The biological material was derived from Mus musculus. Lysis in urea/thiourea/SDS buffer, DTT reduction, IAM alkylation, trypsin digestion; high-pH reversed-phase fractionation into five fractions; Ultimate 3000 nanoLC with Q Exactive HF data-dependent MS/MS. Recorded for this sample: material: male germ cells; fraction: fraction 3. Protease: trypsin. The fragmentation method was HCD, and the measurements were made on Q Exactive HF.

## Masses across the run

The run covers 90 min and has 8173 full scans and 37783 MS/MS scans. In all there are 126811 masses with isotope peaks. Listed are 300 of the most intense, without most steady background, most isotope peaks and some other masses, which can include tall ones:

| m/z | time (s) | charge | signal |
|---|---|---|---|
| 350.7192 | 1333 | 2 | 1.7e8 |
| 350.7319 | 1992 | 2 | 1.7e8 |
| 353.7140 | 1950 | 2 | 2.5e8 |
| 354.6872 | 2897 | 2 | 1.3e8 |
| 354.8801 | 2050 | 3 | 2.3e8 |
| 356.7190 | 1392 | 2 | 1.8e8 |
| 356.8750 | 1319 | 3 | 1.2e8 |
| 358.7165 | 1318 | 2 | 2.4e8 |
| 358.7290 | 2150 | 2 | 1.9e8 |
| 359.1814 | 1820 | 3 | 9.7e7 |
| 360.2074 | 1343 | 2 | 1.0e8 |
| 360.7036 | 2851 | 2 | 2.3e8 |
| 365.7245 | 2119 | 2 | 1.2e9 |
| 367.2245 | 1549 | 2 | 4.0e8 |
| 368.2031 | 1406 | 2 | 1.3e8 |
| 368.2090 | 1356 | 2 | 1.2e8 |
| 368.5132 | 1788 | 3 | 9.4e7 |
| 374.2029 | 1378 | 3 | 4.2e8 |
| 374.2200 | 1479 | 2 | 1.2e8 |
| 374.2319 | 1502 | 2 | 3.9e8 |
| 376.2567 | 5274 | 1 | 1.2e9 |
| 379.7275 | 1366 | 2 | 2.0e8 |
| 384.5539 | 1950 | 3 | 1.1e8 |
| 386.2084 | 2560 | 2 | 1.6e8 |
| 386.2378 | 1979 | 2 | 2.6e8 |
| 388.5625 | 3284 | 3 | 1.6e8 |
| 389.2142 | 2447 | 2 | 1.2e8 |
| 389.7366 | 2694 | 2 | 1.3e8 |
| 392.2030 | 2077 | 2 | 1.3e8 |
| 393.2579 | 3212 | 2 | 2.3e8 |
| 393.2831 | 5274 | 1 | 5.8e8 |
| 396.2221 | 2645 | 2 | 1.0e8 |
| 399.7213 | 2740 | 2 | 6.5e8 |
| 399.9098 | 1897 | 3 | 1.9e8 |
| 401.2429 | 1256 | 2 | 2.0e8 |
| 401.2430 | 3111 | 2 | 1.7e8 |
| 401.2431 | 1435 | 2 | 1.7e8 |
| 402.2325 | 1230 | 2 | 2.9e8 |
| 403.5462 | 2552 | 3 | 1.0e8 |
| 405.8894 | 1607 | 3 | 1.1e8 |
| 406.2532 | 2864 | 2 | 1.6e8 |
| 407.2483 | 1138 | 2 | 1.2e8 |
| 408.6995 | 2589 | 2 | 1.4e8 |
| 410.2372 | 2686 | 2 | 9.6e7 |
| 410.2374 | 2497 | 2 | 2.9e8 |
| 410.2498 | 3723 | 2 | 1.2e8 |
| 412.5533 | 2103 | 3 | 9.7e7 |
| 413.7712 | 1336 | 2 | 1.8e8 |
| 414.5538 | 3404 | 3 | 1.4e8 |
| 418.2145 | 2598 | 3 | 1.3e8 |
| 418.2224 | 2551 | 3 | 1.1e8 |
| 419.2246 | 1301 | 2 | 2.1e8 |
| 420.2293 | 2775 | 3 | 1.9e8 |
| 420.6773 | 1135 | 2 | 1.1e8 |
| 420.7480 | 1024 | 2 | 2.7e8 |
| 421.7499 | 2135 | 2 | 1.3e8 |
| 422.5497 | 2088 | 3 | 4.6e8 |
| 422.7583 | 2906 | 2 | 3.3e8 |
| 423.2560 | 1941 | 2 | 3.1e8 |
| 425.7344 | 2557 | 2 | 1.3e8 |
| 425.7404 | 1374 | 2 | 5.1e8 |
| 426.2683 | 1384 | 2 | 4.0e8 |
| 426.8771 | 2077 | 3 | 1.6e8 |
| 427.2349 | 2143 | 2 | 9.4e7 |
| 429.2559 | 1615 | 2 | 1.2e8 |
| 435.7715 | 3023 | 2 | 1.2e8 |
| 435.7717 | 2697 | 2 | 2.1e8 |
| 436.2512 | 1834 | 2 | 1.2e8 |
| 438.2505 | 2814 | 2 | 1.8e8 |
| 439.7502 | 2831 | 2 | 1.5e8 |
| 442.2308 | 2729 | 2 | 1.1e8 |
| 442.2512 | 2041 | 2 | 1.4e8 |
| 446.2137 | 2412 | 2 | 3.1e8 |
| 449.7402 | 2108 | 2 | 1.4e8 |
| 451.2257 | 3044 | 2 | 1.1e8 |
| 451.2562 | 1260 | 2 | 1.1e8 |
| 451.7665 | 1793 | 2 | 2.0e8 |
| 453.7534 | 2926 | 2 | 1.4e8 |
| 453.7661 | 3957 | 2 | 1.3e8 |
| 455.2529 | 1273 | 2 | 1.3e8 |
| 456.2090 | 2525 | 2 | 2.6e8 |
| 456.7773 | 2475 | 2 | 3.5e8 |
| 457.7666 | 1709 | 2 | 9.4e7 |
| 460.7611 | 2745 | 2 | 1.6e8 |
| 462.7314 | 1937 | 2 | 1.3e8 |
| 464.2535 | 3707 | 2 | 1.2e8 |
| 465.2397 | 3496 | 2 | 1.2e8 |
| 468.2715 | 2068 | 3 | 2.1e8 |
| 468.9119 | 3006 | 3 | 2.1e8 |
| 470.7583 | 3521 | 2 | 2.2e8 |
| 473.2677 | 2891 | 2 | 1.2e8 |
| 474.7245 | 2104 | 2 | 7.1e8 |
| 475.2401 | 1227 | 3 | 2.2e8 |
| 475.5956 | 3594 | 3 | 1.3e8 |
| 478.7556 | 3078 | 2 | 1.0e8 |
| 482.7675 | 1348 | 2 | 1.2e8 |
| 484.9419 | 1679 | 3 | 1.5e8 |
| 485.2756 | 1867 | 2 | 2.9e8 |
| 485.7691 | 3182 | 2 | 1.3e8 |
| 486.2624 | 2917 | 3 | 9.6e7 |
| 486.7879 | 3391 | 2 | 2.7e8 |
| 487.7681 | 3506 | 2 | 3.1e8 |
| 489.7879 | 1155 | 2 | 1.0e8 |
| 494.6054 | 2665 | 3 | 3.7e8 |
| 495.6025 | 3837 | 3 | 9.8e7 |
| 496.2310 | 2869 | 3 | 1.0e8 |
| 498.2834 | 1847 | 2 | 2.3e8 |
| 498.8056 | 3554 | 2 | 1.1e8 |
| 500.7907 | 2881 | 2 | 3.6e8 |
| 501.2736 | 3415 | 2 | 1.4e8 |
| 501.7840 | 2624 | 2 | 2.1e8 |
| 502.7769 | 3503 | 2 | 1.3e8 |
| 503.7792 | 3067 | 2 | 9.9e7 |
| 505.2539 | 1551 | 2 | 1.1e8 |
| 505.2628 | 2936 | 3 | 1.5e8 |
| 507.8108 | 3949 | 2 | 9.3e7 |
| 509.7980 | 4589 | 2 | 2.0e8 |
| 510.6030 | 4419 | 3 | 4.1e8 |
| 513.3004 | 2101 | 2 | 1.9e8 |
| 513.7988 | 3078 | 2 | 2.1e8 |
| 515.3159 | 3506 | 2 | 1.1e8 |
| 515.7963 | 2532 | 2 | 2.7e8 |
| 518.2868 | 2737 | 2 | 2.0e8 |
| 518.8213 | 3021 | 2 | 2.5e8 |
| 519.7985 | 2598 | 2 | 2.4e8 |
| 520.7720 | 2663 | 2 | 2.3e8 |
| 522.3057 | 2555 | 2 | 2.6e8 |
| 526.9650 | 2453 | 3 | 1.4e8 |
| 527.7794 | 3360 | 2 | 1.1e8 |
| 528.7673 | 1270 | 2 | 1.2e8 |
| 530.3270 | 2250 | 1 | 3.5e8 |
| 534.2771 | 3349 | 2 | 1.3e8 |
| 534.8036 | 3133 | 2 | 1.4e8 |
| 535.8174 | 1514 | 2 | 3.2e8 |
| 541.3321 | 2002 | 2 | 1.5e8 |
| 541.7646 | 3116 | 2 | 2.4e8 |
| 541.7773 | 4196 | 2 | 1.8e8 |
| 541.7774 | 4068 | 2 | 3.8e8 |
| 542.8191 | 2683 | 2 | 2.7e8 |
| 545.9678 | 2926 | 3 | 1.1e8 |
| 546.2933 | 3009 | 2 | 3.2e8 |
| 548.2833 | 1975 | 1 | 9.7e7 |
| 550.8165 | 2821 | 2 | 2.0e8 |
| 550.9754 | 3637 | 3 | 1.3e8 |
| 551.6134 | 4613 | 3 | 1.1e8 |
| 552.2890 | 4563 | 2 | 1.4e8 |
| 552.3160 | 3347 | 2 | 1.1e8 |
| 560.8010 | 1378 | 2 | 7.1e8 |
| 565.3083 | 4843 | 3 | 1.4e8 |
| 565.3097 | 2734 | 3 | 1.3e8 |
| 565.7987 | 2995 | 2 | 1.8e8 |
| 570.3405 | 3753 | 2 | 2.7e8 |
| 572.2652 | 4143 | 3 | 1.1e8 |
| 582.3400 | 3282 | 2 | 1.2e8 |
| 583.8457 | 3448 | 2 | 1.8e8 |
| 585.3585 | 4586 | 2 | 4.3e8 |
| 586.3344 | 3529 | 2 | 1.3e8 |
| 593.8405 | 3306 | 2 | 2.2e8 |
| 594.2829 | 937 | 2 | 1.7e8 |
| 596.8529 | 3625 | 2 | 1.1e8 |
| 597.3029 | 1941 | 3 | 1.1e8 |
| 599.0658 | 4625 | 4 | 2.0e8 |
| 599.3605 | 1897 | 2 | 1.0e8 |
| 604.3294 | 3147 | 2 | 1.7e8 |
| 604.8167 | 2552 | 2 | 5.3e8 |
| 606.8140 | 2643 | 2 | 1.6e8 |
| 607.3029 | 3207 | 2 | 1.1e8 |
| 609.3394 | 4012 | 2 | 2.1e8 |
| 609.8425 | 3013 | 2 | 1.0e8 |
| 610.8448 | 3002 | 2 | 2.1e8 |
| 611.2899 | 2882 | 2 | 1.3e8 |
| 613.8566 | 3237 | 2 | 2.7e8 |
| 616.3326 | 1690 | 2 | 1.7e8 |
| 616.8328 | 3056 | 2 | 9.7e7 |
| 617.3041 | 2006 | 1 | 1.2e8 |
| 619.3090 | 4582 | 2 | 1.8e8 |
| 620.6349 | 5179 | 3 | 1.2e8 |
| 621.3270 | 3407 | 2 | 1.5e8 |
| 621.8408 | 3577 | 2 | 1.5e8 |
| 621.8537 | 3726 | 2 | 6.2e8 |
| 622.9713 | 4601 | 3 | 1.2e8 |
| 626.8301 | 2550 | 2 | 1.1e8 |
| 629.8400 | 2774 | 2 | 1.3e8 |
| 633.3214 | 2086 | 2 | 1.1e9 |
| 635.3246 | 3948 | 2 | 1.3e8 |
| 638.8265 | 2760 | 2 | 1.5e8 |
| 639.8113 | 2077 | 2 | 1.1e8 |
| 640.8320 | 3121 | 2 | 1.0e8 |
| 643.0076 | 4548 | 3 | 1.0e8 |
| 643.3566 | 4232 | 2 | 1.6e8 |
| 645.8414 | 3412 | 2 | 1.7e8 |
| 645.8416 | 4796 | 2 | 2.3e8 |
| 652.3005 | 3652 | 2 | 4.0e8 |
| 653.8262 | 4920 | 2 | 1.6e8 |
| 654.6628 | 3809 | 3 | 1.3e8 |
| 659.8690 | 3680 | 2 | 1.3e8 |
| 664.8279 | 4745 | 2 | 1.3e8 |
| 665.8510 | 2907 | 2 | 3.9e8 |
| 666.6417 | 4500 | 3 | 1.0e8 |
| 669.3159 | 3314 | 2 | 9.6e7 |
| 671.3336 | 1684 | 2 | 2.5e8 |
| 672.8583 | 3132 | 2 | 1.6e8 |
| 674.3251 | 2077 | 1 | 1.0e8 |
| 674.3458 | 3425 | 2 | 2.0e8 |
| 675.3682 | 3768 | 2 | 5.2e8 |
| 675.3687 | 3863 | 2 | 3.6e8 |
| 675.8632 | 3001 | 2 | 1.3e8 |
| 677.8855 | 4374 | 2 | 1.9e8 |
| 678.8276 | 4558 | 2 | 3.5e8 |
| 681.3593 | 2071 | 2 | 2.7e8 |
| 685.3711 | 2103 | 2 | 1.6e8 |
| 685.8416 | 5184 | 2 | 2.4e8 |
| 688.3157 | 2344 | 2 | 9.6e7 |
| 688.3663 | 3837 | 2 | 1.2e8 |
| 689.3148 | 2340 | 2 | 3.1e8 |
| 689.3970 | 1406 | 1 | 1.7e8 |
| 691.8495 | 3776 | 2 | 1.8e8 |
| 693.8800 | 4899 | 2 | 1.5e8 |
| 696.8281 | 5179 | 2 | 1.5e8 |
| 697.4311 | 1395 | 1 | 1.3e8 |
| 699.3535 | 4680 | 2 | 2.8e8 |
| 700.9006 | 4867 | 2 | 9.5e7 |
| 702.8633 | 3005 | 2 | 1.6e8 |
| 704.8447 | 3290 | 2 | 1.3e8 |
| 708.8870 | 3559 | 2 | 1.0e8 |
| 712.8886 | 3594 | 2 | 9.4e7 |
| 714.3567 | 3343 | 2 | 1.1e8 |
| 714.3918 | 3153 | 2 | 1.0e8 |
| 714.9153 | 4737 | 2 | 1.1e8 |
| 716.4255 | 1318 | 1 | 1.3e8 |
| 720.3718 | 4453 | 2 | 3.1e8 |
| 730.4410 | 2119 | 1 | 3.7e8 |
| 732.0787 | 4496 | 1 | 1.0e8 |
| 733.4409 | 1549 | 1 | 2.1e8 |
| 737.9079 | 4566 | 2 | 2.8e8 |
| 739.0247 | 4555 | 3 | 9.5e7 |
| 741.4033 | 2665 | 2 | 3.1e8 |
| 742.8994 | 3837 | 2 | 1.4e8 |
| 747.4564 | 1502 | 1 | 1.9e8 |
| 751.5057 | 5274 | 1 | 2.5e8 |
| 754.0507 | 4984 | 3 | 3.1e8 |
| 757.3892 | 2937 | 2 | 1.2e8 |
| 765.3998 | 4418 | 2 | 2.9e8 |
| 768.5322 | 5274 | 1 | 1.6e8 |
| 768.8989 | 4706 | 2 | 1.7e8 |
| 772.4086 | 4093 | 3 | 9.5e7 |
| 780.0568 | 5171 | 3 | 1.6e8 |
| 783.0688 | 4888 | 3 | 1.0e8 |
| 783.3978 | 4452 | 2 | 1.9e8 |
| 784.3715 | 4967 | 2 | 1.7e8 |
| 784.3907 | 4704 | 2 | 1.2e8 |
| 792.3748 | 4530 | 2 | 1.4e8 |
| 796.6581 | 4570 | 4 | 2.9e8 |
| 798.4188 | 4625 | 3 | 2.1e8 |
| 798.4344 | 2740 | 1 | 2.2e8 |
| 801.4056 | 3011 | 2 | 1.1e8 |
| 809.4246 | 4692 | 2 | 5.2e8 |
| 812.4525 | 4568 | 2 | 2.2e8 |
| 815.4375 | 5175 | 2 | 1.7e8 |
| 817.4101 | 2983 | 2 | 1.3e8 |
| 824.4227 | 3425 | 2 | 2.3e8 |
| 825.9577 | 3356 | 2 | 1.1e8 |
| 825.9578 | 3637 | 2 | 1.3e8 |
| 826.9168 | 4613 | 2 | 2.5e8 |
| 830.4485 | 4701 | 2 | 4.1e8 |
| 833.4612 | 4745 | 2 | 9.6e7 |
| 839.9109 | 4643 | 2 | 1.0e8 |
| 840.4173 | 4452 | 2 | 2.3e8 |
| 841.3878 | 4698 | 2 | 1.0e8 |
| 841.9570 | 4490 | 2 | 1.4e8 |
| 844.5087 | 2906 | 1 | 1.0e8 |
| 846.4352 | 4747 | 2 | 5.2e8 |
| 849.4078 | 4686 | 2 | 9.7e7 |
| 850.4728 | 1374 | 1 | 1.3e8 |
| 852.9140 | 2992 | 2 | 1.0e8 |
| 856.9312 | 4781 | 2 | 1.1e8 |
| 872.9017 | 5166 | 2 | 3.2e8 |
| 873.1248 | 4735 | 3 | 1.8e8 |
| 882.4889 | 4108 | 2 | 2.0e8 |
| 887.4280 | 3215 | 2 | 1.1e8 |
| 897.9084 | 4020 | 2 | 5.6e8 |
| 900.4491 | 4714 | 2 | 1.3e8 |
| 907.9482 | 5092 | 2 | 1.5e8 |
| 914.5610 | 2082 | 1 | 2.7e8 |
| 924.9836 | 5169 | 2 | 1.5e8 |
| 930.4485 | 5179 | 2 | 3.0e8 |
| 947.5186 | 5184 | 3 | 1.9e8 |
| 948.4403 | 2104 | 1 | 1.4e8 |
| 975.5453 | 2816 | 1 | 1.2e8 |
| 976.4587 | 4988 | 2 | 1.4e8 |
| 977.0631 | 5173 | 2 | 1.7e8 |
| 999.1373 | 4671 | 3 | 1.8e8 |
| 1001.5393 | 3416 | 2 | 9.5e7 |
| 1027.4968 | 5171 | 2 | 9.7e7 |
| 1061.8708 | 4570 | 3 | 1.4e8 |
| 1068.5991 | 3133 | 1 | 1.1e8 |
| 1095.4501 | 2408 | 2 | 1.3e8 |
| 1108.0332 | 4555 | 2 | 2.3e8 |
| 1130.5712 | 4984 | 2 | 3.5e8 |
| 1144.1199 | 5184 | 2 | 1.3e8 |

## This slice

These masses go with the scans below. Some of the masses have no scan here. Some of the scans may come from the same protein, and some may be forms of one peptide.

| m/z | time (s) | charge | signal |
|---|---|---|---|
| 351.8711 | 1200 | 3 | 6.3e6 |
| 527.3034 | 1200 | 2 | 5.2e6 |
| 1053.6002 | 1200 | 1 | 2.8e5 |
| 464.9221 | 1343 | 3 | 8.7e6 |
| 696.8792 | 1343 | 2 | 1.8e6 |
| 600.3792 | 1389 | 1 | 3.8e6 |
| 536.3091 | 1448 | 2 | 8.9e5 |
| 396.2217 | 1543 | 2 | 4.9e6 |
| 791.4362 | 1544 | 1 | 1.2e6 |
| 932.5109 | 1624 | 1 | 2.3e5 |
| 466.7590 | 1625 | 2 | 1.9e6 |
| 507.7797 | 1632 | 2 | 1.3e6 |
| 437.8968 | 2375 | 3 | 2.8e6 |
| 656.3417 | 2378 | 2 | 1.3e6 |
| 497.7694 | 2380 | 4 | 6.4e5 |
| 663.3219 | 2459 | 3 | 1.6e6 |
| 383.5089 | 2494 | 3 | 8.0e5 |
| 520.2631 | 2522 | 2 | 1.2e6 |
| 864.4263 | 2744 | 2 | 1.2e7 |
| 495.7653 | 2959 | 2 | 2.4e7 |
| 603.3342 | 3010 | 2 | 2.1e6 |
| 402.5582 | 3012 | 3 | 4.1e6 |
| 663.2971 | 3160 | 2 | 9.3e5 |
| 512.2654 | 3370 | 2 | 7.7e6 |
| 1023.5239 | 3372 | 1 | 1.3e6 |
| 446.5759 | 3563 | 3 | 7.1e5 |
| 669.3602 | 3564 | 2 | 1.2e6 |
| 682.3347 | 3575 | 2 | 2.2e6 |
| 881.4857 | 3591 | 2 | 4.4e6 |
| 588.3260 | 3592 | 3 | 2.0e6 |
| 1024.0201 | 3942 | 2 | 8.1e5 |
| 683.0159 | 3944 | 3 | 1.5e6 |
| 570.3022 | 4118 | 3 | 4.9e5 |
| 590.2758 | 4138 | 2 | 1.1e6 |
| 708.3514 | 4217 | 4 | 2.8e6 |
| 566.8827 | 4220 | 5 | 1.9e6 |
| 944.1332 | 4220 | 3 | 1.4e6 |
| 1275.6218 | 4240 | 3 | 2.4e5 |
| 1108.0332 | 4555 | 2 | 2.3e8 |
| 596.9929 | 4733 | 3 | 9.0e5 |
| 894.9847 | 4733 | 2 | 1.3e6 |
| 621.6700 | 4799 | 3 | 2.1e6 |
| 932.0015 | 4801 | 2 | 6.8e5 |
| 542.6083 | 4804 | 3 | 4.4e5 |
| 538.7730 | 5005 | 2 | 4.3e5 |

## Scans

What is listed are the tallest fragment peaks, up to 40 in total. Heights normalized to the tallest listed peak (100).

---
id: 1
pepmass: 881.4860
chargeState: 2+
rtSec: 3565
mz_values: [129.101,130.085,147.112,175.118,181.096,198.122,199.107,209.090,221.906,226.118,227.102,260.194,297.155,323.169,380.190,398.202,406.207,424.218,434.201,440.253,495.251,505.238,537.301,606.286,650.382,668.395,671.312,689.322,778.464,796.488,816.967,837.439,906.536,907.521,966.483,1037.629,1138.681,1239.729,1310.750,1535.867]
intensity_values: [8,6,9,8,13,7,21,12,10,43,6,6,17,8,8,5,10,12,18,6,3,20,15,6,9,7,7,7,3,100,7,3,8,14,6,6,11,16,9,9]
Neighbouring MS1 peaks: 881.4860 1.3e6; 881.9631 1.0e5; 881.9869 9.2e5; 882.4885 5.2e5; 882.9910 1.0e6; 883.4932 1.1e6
Ranking:
  EPPQATTLQPPTQILK - 99%
Peak annotations: y7 796.488; int(PQ) 226.118; a2 199.107; b5-18 505.238; b4-18 434.201; int(PQA) 297.155; y11 1239.729; int(PPTQI) 537.301; y8-17 907.521; int(QPPT) 424.218; b2-18 209.090; y10 1138.681; int(PPTQIL) 650.382; y12 1310.750; y1 147.112; y14 1535.867; y8-18 906.536; int(PPQ) 323.169; y1-18 129.101; int(PQ-28) 198.122; y15^2+ 816.967; b2 227.102; b6-18 606.286; y9 1037.629; y1-17 130.085; b9 966.483; y2 260.194; int(PQAT) 398.202; y7-18 778.464; int(PPQAT) 495.251

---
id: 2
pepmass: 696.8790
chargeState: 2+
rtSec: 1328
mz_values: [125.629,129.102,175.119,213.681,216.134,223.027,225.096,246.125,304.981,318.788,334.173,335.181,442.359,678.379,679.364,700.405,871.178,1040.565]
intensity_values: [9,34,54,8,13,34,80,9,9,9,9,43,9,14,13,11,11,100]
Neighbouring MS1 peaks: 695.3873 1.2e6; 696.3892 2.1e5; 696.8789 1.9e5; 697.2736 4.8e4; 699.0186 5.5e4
Ranking:
  HSKPGSVPIVSER - 90%
Peak annotations: y10 1040.565; b2 225.096; y1 175.119; b3-18 335.181; int(SK) 216.134; y6 700.405

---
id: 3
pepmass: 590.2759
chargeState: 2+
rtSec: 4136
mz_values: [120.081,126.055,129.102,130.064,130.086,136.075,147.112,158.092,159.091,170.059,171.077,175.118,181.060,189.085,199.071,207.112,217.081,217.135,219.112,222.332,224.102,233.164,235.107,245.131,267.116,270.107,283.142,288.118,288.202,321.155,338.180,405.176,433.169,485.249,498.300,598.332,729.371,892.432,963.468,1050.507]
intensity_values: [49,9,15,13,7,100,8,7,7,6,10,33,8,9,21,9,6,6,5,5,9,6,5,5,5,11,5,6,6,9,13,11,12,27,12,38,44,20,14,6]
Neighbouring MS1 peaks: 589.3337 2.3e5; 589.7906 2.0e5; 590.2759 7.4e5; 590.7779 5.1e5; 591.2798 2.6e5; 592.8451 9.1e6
Ranking:
  ESAYMLFYR - 99%
Peak annotations: imm. Y 136.075; imm. F 120.081; y5 729.371; y4 598.332; y1 175.118; y3 485.249; b2-18 199.071; y6 892.432; y7 963.468; y2 338.180; b4-18 433.169; b3-18 270.107; a2 189.085; y2-17 321.155; int(AY-28) 207.112; y1-17 158.092; b2 217.081; y8 1050.507; int(ML-28) 217.135; b3 288.118; int(AY) 235.107; int(ML) 245.131

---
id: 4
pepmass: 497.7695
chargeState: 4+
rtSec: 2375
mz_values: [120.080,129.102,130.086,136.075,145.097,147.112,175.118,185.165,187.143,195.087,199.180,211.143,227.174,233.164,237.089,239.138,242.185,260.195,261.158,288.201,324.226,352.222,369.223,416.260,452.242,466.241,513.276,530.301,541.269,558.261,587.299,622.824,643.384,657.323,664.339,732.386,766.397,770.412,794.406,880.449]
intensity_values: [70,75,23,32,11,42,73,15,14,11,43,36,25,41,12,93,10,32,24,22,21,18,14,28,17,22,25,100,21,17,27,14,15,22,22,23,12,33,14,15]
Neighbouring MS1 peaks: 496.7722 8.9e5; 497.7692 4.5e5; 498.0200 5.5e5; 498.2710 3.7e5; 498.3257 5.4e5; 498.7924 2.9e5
Ranking:
  KLQSEHAHLEATINQLR - 99%
Peak annotations: y4 530.301; y1 175.118; y3 416.260; b10^2+ 587.299; y4-17 513.276; b8^2+ 466.241; b12-18^2+ 664.339; y2 288.201; y5 643.384; b11^2+ 622.824; b7 794.406; y13^2+ 766.397; b2 242.185

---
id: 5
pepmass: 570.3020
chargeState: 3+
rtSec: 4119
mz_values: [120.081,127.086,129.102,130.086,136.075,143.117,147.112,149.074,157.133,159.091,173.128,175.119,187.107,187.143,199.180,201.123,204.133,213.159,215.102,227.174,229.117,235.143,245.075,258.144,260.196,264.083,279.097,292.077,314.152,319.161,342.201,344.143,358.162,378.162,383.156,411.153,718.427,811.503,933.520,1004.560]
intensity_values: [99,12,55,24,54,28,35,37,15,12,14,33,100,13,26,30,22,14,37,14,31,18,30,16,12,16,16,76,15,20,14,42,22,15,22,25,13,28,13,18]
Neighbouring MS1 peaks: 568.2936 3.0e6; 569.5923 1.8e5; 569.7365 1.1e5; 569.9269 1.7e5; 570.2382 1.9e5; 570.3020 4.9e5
Ranking:
  DVVYDIASQAHLHLK - 90%
Peak annotations: a2 187.107; y1-18 129.102; imm. Y 136.075; b2 215.102; y1 147.112; y1-17 130.086; y9 1004.560; int(VYD) 378.162; y8 933.520; y6 718.427; y2 260.196

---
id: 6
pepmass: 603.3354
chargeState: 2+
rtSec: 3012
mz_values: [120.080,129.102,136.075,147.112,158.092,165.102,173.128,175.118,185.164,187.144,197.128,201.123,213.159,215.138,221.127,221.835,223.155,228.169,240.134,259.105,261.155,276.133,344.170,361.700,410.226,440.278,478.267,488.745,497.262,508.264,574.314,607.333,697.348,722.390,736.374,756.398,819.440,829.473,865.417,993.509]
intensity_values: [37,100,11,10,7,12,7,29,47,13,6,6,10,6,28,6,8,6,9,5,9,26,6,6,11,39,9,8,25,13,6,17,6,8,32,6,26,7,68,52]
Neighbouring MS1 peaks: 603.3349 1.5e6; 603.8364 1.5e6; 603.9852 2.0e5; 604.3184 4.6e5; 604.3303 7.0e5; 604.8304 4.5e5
Ranking:
  LVKEEVFWR - 99%
Peak annotations: y6 865.417; y7 993.509; a2 185.164; imm. F 120.080; y5 736.374; y1 175.118; y7^2+ 497.262; y4 607.333; y3 508.264; b2 213.159; y7-17^2+ 488.745; y1-17 158.092; y2-17 344.170; int(VK) 228.169

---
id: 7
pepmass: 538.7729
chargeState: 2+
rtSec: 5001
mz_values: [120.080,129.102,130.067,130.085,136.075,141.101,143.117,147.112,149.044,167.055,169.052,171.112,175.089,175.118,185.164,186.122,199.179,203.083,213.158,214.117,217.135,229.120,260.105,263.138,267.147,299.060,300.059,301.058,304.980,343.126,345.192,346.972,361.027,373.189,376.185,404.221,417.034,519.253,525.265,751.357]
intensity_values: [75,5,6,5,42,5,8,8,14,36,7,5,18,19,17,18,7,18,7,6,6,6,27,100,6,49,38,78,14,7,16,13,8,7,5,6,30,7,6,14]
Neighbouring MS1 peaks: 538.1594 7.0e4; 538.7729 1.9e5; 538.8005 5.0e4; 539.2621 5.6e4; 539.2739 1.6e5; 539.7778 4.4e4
Ranking:
  MAGILDVNPF - 55%
Peak annotations: y2 263.138; imm. F 120.080; b3 260.105; a2 175.089; b2 203.083; b4 373.189

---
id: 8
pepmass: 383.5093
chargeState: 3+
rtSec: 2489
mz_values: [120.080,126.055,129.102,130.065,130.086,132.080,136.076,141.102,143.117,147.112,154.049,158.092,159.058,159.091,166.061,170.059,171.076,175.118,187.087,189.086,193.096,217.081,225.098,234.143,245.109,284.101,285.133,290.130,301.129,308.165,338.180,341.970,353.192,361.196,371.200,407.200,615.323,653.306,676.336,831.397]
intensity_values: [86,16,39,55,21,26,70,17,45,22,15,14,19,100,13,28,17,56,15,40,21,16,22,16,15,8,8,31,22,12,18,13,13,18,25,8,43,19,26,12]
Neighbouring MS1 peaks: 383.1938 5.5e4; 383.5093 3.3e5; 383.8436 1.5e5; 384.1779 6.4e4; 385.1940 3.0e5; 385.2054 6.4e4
Ranking:
  MWSEPFHSK - 99%
Peak annotations: imm. W 159.091; imm. F 120.080; y5 615.323; y1-18 129.102; a2 290.130; y3 371.200; y1 147.112; y1-17 130.086; y2 234.143; y3-18 353.192; y5^2+ 308.165; y7 831.397; y7-18^2+ 407.200

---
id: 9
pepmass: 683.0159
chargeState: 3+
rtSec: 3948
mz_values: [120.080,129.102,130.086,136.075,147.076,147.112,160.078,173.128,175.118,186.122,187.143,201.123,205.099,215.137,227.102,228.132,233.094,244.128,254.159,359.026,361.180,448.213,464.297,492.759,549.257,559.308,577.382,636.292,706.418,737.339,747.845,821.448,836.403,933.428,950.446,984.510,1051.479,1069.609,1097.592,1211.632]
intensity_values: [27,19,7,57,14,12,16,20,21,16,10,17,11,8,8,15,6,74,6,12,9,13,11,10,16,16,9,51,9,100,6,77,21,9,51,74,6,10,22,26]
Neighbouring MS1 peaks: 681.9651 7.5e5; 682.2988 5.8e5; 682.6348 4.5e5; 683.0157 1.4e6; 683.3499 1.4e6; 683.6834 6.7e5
Ranking:
  RPPILEDYINVTSTSGER - 99%
Peak annotations: y7 737.339; b7 821.448; b8 984.510; imm. Y 136.075; y6 636.292; y9 950.446; b10 1211.632; b9 1097.592; y8 836.403; y1 175.118; int(VT-28) 173.128; int(VT) 201.123; y5 549.257; int(IN) 228.132; y4 448.213; b4 464.297; b8^2+ 492.759; y9-17 933.428; b5 577.382; b6 706.418; y3 361.180; b2 254.159

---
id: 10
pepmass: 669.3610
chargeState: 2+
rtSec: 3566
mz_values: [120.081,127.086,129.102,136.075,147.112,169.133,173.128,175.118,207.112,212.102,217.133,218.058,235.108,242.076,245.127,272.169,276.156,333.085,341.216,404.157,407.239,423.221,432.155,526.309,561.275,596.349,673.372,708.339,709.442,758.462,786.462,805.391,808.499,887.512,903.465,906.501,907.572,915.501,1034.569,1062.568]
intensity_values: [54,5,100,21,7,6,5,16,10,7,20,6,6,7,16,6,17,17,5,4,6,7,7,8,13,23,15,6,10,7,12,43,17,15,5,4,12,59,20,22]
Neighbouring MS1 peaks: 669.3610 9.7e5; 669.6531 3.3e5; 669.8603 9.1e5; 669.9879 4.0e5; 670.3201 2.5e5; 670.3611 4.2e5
Ranking:
  RLQQFLEFKE - 99%
Peak annotations: b7 915.501; imm. F 120.081; b8 1062.568; a8 1034.569; y2 276.156; b5 673.372; a7 887.512; b6 786.462; b4 526.309; a6 758.462; y3 423.221

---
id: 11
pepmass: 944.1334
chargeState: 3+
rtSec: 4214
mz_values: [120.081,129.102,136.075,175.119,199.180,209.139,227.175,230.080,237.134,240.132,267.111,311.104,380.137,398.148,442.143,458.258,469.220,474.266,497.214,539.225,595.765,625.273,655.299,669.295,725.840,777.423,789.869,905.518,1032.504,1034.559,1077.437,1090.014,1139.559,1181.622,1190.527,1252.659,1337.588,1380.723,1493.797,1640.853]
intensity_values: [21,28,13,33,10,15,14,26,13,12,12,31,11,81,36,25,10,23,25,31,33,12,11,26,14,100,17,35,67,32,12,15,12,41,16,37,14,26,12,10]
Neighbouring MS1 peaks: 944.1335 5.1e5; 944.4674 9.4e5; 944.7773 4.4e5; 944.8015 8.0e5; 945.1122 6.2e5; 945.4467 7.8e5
Ranking:
  MEHVQADHELFLQAFEKPTQIYR - 99%
Peak annotations: y6 777.423; b3 398.148; y9 1181.622; y10 1252.659; y7 905.518; y1 175.119; b10^2+ 595.765; y8 1034.559; b9^2+ 539.225; y11 1380.723; b11^2+ 669.295; b4 497.214; imm. F 120.081; b13^2+ 789.869; b10 1190.527; int(HV-28) 209.139; b12^2+ 725.840; b11 1337.588; int(HV) 237.134; imm. Y 136.075; b9 1077.437; b5 625.273; y12 1493.797; b3-18 380.137; a4 469.220

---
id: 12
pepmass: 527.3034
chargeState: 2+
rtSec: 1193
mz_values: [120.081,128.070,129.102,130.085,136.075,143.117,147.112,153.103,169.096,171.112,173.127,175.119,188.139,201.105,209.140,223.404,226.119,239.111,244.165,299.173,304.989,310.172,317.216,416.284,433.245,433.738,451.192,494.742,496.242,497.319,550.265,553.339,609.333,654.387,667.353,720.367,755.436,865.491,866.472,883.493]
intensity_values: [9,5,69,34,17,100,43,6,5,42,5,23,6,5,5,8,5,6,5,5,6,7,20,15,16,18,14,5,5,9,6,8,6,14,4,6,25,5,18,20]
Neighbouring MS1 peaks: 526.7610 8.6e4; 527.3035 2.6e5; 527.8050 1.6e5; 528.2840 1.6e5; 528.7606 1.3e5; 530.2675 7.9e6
Ranking:
  AVQTTHVGLK - 99%
Peak annotations: a2 143.117; y1-18 129.102; y1 147.112; b2 171.112; y1-17 130.085; y7 755.436; y8 883.493; y3 317.216; y8-17^2+ 433.738; y8-17 866.472; y8-18^2+ 433.245; y4 416.284; y6 654.387; y5 553.339; b2-18 153.103; b7-17 720.367; int(TH) 239.111; b3 299.173; y8-18 865.491

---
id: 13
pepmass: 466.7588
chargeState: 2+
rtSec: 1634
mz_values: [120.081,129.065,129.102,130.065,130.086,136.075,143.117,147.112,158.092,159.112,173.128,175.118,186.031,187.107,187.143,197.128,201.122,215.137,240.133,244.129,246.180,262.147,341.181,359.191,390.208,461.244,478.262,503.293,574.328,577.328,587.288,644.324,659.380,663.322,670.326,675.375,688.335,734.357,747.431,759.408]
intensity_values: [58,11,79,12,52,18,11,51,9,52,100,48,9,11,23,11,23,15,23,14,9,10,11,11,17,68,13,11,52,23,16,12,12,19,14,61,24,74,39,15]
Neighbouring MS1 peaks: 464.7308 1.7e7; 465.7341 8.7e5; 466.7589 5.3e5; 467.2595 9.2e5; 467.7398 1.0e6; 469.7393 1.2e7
Ranking:
  GSLTLASQR - 99%
Peak annotations: y4 461.244; y6 675.375; y5 574.328; y1 175.118; b3-18 240.133; y3 390.208; b4-18 341.181; b4 359.191; y1-17 158.092

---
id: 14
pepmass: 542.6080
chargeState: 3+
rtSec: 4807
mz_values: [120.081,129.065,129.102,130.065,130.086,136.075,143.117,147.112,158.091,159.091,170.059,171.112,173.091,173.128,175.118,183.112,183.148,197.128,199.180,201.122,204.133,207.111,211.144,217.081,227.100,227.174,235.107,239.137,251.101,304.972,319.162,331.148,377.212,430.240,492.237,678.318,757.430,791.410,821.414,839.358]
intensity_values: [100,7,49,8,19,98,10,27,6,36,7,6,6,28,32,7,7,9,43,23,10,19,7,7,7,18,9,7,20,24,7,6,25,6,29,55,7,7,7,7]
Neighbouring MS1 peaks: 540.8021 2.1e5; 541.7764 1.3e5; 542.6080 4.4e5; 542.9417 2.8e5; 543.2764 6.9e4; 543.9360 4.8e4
Ranking:
  AYSLATDLIWDTTR - 90%
Peak annotations: imm. Y 136.075; y5 678.318; imm. W 159.091; y1 175.118; y4 492.237; y3 377.212; a2 207.111; b2 235.107; y6 791.410; y5-17^2+ 331.148; y1-17 158.091

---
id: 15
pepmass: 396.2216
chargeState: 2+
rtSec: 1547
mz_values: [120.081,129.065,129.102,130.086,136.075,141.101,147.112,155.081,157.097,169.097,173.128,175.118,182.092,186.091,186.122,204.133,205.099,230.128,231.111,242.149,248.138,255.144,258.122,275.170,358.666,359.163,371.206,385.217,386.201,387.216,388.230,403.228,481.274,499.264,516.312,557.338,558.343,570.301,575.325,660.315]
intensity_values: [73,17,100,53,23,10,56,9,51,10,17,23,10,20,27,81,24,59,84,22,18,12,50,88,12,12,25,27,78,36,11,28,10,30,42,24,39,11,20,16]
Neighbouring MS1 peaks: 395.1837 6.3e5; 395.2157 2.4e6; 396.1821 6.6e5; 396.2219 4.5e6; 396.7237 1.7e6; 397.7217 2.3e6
Ranking:
  QFLQAGK - 99%
Peak annotations: y1-18 129.102; y3 275.170; y2 204.133; y4-17 386.201; imm. F 120.081; y1 147.112; y1-17 130.086; b2-18 258.122; y5 516.312; precursor-18^2+ 387.216; b4-18 499.264; y4 403.228; y4-18 385.217; y2-18 186.122; b3-18 371.206; int(LQ) 242.149; a2 248.138; int(AG) 129.065; b5-18 570.301

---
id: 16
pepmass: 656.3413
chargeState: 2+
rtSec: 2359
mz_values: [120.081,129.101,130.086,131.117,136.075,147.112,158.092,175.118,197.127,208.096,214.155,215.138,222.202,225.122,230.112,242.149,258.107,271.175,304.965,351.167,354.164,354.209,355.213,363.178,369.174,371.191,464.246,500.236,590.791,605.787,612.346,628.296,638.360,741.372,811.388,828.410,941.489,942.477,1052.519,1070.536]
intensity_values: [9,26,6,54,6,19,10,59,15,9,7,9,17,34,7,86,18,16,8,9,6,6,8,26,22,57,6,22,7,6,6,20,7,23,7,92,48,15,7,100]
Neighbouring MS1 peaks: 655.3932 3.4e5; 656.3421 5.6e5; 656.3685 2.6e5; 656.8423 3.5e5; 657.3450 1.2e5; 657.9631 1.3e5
Ranking:
  LQEISLQHGMR - 99%
Peak annotations: y9 1070.536; y7 828.410; b2 242.149; y1 175.118; b3 371.191; y8 941.489; b2-17 225.122; y3 363.178; y6 741.372; y4 500.236; y5 628.296; int(QE) 258.107; y1-17 158.092; y10-18^2+ 590.791; int(QE-28) 230.112; y9-18 1052.519; y7-17 811.388; a2 214.155; b3-17 354.164

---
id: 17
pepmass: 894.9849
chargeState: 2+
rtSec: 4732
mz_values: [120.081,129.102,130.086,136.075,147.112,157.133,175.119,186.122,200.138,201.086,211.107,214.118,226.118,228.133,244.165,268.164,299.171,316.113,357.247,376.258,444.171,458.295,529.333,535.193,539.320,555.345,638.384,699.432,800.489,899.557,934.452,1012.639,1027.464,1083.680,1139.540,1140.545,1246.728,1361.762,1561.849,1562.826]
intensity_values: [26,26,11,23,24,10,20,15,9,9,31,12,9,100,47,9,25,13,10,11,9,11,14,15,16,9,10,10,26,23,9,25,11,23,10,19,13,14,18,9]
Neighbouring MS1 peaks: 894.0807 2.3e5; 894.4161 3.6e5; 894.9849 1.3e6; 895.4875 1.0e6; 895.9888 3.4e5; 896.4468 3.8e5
Ranking:
  VQAEDYALVTAVATLPK - 99%
Peak annotations: b2 228.133; y2 244.165; b2-17 211.107; y8 800.489; y1-18 129.102; b3 299.171; y10 1012.639; y1 147.112; y11 1083.680; y9 899.557; imm. Y 136.075; y15 1561.849; y5 529.333; y13 1361.762; y12 1246.728; int(AED) 316.113; y4 458.295; y1-17 130.086; y3 357.247; y7 699.432; a2 200.138; int(AE) 201.086; int(QAED) 444.171

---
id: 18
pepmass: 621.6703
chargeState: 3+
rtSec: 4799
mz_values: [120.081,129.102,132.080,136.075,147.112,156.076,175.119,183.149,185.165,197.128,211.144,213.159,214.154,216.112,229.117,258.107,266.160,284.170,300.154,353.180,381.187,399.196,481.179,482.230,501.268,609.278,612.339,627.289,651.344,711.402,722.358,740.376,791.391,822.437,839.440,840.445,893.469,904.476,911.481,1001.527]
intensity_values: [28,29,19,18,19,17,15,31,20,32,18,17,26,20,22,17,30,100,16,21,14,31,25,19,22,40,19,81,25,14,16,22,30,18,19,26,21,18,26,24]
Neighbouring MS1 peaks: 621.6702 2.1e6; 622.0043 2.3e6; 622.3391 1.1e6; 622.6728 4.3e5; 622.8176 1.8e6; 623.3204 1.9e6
Ranking:
  QIQELVEAIVLPMN[+0.9840]HK - 98%
Peak annotations: y2 284.170; y5 627.289; int(LP-28) 183.149; y3 399.196; y2-18 266.160; y1-18 129.102; b8 911.481; a2 214.154; b7 840.445; int(VE) 229.117; y6 740.376; b8-18 893.469; b3-17 353.180; int(LV-28) 185.165; b5 612.339; y1 147.112; b4-17 482.230; y7 839.440; int(LP) 211.144; b7-18 822.437; int(LV) 213.159; int(QE) 258.107; int(VEA) 300.154; b6 711.402; y3-18 381.187

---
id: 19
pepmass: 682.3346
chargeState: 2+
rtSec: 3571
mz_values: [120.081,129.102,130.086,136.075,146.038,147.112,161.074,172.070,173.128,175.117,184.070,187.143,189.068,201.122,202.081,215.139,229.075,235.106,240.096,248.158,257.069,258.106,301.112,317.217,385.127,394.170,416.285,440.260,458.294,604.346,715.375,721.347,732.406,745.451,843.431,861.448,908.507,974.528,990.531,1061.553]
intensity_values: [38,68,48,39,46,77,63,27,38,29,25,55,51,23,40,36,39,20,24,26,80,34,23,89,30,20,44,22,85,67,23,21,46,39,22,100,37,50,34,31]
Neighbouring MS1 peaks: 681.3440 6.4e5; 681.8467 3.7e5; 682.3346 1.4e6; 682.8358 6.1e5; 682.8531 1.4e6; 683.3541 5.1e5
Ranking:
  GMNSLEQGMVGLK - 99%
Peak annotations: y8 861.448; y3 317.217; y1 147.112; y1-18 129.102; y6 604.346; a2 161.074; b2 189.068; y9 974.528; y1-17 130.086; y7 732.406; y4 416.285; int(NS) 202.081; int(SL-28) 173.128; int(EQ) 258.106; y10 1061.553; int(NS-18) 184.070; int(EQ-18) 240.096; int(SL) 201.122; y7-17 715.375; y8-18 843.431

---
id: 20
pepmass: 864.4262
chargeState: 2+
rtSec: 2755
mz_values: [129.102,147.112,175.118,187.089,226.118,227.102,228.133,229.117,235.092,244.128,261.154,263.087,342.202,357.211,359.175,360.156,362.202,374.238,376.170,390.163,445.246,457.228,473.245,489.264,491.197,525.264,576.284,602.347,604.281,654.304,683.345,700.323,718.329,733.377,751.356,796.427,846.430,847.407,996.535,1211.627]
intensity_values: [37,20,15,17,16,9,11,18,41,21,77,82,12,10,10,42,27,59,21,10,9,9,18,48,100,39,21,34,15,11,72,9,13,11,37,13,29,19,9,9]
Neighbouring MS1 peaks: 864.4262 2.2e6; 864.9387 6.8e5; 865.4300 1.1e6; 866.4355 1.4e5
Ranking:
  MVQASSQSLLPPAQDR - 70%
Peak annotations: y6 683.345; y1 175.118; b6 604.281; y7 796.427; b3 359.175; y11 1211.627; y9 996.535

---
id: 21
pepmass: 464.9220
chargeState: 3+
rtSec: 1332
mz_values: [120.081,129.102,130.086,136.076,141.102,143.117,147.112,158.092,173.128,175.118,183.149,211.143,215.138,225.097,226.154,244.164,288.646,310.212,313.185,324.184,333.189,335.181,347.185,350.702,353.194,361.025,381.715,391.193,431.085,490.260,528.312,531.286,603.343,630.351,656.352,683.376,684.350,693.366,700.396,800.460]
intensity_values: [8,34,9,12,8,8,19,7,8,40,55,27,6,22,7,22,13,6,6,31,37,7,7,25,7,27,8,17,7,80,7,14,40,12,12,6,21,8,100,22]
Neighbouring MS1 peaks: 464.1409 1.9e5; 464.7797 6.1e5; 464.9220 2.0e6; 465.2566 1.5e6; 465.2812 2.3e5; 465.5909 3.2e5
Same neutral mass as scan 2, at another charge and at about the same time. Shared peaks include that scan's b2, y1 and y6.
Ranking:
  HSKPGSVPIVSER - 99%
Peak annotations: y6 700.396; y4 490.260; int(PI-28) 183.149; y1 175.118; y5 603.343; int(PI) 211.143; y6^2+ 350.702; b2 225.097; y3 391.193; b6-18^2+ 288.646; b7 693.366; b3 353.194; int(KP) 226.154; y1-17 158.092; b3-18 335.181; b7^2+ 347.185; y6-17 683.376; int(VPI) 310.212; int(SKP) 313.185

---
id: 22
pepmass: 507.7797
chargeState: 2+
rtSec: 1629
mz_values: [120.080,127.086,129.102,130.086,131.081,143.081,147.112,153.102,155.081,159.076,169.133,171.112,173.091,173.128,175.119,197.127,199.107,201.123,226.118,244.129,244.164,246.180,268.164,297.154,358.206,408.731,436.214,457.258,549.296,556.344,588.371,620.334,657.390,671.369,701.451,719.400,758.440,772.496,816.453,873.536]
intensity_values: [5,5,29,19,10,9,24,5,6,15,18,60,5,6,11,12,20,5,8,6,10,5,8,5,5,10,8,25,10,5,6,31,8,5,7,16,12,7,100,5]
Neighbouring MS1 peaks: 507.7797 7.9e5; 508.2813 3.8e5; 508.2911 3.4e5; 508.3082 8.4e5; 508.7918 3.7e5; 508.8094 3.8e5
Ranking:
  TPPVALSSSR - 99%
Peak annotations: y8 816.453; a2 171.112; y6 620.334; y9^2+ 457.258; b2 199.107; int(PV-28) 169.133; y7 719.400; int(PV) 197.127; y1 175.119; y8^2+ 408.731; y5 549.296; y4 436.214; a3 268.164; int(LS-28) 173.128; int(LS) 201.123
Likely interfering peptide: AATALKDVVK (2+), giving b2 143.081; y1 147.112; b3 244.129; y2 246.180; b6 556.344; y5 588.371; b7 671.369; y6 701.451; y8 873.536

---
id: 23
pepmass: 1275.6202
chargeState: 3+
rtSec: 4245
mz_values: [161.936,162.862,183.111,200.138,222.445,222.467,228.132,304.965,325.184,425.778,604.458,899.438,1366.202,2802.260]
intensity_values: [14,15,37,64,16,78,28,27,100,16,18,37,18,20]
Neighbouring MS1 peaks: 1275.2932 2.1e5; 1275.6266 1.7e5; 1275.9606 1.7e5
Ranking:
  QVPLN[+0.9840]PDLNQTKPGNFPSLAVSSNEFEPSNSHMVK with an M+1 precursor - 15%
  QVPLNPDLNQTKPGNFPSLAVSSN[+0.9840]EFEPSNSHMVK with an M+1 precursor - 15%
  QVPLNPDLNQTKPGN[+0.9840]FPSLAVSSNEFEPSNSHMVK with an M+1 precursor - 10%
  QVPLNPDLN[+0.9840]QTKPGNFPSLAVSSNEFEPSNSHMVK with an M+1 precursor - 10%
Peak annotations for the leading candidate: b3 325.184; a2 200.138; y8 899.438; b2 228.132

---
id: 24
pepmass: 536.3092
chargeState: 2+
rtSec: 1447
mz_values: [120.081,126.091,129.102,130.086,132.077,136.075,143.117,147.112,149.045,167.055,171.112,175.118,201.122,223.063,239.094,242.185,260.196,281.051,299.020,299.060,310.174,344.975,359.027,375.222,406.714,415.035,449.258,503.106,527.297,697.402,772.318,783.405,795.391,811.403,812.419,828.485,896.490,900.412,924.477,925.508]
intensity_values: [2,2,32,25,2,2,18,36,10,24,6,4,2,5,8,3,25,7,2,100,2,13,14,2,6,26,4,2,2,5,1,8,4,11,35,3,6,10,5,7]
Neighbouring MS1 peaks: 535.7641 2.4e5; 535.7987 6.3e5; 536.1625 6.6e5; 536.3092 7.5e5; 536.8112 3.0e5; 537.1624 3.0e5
Ranking:
  RKPSLDDLK - 45%
  RVQLAEDLK - 45%
Peak annotations for the leading candidate: y1 147.112; b7 812.419; y1-18 129.102; y2 260.196; y1-17 130.086; b8 925.508; b7^2+ 406.714; b6 697.402; y8-18^2+ 449.258; b7-17 795.391; y2-18 242.185; y3 375.222

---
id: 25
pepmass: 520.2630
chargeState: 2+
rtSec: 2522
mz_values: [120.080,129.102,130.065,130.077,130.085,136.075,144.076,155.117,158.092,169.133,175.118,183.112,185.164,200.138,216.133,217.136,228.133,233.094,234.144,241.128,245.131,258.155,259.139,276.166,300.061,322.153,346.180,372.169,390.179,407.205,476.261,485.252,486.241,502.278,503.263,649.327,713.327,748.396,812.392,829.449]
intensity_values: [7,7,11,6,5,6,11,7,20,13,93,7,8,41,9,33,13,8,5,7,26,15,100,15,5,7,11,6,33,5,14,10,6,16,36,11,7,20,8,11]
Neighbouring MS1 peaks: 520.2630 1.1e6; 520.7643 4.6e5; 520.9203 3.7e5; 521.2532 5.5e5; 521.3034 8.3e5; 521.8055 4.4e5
Ranking:
  NIVLYDM[+15.9949]R - 98%
Peak annotations: y1 175.118; a2 200.138; y1-17 158.092; y6-64 748.396; y2-64 258.155; b2 228.133; y5-64 649.327; y6 812.392; y2 322.153; y5 713.327; imm. Y 136.075

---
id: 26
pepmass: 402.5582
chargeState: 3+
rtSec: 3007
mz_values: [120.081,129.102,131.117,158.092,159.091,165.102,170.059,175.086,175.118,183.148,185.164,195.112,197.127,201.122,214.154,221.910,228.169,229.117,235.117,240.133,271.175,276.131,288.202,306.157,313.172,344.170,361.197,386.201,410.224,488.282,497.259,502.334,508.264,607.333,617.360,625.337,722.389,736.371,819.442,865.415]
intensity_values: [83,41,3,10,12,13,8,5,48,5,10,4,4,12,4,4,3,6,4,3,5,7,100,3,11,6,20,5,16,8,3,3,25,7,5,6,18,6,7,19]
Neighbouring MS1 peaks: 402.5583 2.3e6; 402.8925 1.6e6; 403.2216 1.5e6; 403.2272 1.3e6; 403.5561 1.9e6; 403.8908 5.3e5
The same neutral mass as scan 6, at another charge and at about the same time. The peaks in common include scan 6's y1, y3, y4, y5, y6 and y7^2+.
Ranking:
  LVKEEVFWR - 99%
Peak annotations: imm. F 120.081; y1 175.118; y3 508.264; y2 361.197; y6 865.415; int(EV-28) 201.122; imm. W 159.091; a2 185.164; y1-17 158.092; y4 607.333; y2-17 344.170; int(EV) 229.117; y5 736.371; y7^2+ 497.259; int(VK) 228.169
Likely interfering peptide: FQIPPHAELR (3+), giving b2 276.131; y2 288.202; y4 488.282; y5 625.337; y6 722.389; y7 819.442

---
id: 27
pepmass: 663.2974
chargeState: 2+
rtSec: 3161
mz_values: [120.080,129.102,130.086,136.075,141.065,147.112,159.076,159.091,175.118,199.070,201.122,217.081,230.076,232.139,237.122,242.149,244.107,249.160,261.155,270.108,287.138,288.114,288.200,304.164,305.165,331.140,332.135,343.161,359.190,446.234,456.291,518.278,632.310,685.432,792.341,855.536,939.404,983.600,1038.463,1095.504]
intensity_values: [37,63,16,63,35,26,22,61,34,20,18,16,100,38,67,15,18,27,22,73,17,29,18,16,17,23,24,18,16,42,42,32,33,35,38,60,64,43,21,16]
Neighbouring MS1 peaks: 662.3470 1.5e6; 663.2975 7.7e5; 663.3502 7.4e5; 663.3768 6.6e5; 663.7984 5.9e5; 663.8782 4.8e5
Ranking:
  ASEVFC[+57.0215]WGQNK - 99%
Peak annotations: b3-18 270.108; y7 939.404; y1-18 129.102; imm. W 159.091; y4 446.234; y6 792.341; imm. F 120.080; b2-18 141.065; y5 632.310; b3 288.114; y1 147.112; b2 159.076; y2 261.155; y8 1038.463; y1-17 130.086

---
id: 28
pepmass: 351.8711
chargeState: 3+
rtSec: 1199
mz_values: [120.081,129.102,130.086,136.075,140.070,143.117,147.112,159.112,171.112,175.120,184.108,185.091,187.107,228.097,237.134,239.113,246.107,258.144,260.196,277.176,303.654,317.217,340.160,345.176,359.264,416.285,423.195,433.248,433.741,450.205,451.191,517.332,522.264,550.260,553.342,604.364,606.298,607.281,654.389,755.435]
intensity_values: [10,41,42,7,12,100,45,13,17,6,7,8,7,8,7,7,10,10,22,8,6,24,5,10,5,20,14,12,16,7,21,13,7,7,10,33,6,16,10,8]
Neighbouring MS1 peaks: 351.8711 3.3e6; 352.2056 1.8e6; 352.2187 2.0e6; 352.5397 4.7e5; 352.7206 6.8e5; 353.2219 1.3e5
Same neutral mass as scan 12, at another charge and at about the same time. Recurring here: scan 12's b2, y1, y3, y4, y5, y6 and y7.
Ranking:
  AVQTTHVGLK - 99%
Peak annotations: a2 143.117; y1 147.112; y1-17 130.086; y1-18 129.102; y3 317.217; y2 260.196; y4 416.285; b2 171.112; y8-17^2+ 433.741; y3^2+ 159.112; y8-18^2+ 433.248; y6 654.389; y5 553.342; y5^2+ 277.176; y7 755.435; int(TH) 239.113; int(HV) 237.134; int(TTH) 340.160

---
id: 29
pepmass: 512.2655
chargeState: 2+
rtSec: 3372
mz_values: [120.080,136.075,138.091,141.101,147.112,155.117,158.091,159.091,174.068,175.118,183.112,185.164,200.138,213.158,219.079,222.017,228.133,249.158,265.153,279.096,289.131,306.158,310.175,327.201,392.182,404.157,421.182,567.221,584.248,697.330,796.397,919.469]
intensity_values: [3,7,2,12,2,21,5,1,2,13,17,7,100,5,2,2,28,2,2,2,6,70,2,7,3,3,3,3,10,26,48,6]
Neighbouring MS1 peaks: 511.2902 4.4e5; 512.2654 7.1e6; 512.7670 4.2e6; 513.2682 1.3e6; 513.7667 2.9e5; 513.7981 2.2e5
Relative to scan 25, the neutral mass is about 16.00 Da lighter. The peaks in common include scan 25's b2 and y1. Moved by the same mass: that scan's y2 to 306.158, y5 to 697.330, y6 to 796.397.
Ranking:
  NIVLYDMR - 99%
Peak annotations: a2 200.138; y2 306.158; y6 796.397; b2 228.133; y5 697.330; y1 175.118; y4 584.248; b3 327.201; imm. Y 136.075; int(IV-28) 185.164; y2-17 289.131; int(IV) 213.158; y1-17 158.091; y3 421.182; y3-17 404.157; int(LYD) 392.182; y4-17 567.221; int(YD) 279.096; b3-17 310.175

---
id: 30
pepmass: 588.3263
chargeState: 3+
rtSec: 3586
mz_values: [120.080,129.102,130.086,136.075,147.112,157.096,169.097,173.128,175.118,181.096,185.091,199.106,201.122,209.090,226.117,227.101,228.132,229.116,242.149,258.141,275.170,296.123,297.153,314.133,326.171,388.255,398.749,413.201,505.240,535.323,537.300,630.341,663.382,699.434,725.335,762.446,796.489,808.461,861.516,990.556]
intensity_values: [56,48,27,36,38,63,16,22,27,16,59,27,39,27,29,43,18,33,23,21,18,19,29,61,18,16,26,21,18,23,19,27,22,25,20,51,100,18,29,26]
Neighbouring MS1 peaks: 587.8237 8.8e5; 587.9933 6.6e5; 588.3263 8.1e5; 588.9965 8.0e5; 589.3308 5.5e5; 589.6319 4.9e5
Ranking:
  EPPQATTLQPPTQILK with an M+1 precursor - 90%
Peak annotations: y7 796.489; y1-18 129.102; b2 227.101; y1 147.112; int(PQA) 297.153; a2 199.106; y1-17 130.086; b2-18 209.090; y7^2+ 398.749; y6 699.434; b7 725.335; int(PPTQI) 537.300; b5-18 505.240; y15-17^2+ 808.461

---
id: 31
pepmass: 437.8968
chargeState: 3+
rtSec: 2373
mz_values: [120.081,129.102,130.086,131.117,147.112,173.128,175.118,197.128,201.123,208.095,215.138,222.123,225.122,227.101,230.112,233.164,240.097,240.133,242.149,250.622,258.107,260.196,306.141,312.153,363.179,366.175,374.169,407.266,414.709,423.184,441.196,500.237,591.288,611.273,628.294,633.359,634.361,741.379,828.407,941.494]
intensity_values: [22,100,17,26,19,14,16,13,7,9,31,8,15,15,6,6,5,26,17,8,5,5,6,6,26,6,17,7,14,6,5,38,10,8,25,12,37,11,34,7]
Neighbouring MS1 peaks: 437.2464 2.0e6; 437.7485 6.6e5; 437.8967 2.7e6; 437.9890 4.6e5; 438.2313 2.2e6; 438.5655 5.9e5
The same neutral mass as scan 16, in a different charge state and at about the same time. Shared peaks include scan 16's b2, y1, y3, y4, y5, y6, y7 and y8.
Ranking:
  LQEISLQHGMR - 99%
Peak annotations: y4 500.237; y7 828.407; y3 363.179; y5 628.294; b2 242.149; y1 175.118; b2-17 225.122; y7^2+ 414.709; y6 741.379; y10-17^2+ 591.288; y5-17 611.273; y4^2+ 250.622; y8 941.494; y5-17^2+ 306.141

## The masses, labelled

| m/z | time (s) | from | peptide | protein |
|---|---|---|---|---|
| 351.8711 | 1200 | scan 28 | AVQTTHVGLK | Chtf18 |
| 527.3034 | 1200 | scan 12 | AVQTTHVGLK | Chtf18 |
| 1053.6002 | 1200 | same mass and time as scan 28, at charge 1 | AVQTTHVGLK | Chtf18 |
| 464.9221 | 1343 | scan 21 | HSKPGSVPIVSER | Dcaf13 |
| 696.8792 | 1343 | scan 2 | HSKPGSVPIVSER | Dcaf13 |
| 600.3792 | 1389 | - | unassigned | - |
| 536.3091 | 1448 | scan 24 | RKPSLDDLK (only a guess) | Herc4, if the peptide is right |
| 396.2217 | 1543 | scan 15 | QFLQAGK | Blvra |
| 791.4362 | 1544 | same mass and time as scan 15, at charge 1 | QFLQAGK | Blvra |
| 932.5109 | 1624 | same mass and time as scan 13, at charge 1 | GSLTLASQR | Chtf18 |
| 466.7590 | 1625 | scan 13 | GSLTLASQR | Chtf18 |
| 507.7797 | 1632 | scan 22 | TPPVALSSSR | Srrm2 |
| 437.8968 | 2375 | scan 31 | LQEISLQHGMR | Chtf18 |
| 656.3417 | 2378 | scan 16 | LQEISLQHGMR | Chtf18 |
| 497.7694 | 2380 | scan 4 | KLQSEHAHLEATINQLR | Eea1 |
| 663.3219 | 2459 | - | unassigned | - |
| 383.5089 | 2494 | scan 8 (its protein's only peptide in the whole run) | MWSEPFHSK | Sppl3 (rests on one peptide) |
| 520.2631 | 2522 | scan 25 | NIVLYDM[+15.9949]R | Dcaf13 |
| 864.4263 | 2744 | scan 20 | MVQASSQSLLPPAQDR (uncertain) | Srrm2, if the peptide is right |
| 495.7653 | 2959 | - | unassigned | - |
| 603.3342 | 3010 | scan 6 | LVKEEVFWR | Syap1 |
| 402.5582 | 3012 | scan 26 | LVKEEVFWR | Syap1 |
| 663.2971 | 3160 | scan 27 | ASEVFC[+57.0215]WGQNK | Herc4 |
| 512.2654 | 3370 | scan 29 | NIVLYDMR | Dcaf13 |
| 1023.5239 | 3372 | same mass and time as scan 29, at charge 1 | NIVLYDMR | Dcaf13 |
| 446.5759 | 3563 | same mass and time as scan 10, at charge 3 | RLQQFLEFKE | Ndc1 |
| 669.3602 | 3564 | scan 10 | RLQQFLEFKE | Ndc1 |
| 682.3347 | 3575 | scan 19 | GMNSLEQGMVGLK | Ythdf1 |
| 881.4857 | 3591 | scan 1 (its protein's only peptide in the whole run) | EPPQATTLQPPTQILK | LRWD1 (rests on one peptide) |
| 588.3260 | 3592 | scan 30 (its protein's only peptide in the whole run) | EPPQATTLQPPTQILK with an M+1 precursor | LRWD1 (rests on one peptide) |
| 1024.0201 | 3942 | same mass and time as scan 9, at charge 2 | RPPILEDYINVTSTSGER | Chtf18 |
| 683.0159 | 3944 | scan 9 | RPPILEDYINVTSTSGER | Chtf18 |
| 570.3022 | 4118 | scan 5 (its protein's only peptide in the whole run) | DVVYDIASQAHLHLK | Ndufaf6 (rests on one peptide) |
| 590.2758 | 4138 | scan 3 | ESAYMLFYR | Usp40 |
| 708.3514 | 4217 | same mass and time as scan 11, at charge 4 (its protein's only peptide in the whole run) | MEHVQADHELFLQAFEKPTQIYR | Suz12 (rests on one peptide) |
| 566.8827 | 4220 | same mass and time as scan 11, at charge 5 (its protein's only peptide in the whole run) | MEHVQADHELFLQAFEKPTQIYR | Suz12 (rests on one peptide) |
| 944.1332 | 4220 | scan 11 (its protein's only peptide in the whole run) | MEHVQADHELFLQAFEKPTQIYR | Suz12 (rests on one peptide) |
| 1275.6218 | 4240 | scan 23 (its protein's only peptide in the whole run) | QVPLN[+0.9840]PDLNQTKPGNFPSLAVSSNEFEPSNSHMVK with an M+1 precursor (only a guess) | Suz12, if the peptide is right (rests on one peptide) |
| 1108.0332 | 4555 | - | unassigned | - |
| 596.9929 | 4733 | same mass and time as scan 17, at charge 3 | VQAEDYALVTAVATLPK | Mars2 |
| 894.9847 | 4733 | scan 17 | VQAEDYALVTAVATLPK | Mars2 |
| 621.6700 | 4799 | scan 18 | QIQELVEAIVLPMN[+0.9840]HK | Psmc3 |
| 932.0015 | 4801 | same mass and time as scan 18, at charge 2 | QIQELVEAIVLPMN[+0.9840]HK | Psmc3 |
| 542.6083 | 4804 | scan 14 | AYSLATDLIWDTTR | Usp40 |
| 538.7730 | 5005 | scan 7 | MAGILDVNPF (uncertain) | Ndc1, if the peptide is right |

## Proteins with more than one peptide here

- Scans 2, 21, 25 and 29: 2 peptides of DDB1- and CUL4-associated factor 13 (Dcaf13, Q6PAC3). These scans cover residues 220-227 and 424-436 of its 445 residues.
- Scans 3 and 14: 2 peptides of Ubiquitin carboxyl-terminal hydrolase 40 (Usp40, Q8BWR4). These scans cover residues 472-480 and 1082-1095 of its 1235 residues.
- Scans 9, 12, 13, 16, 28 and 31: 4 peptides of Chromosome transmission fidelity protein 18 homolog (Chtf18, Q8BIW9). These scans cover residues 166-183, 516-526, 565-574 and 617-625 of its 969 residues.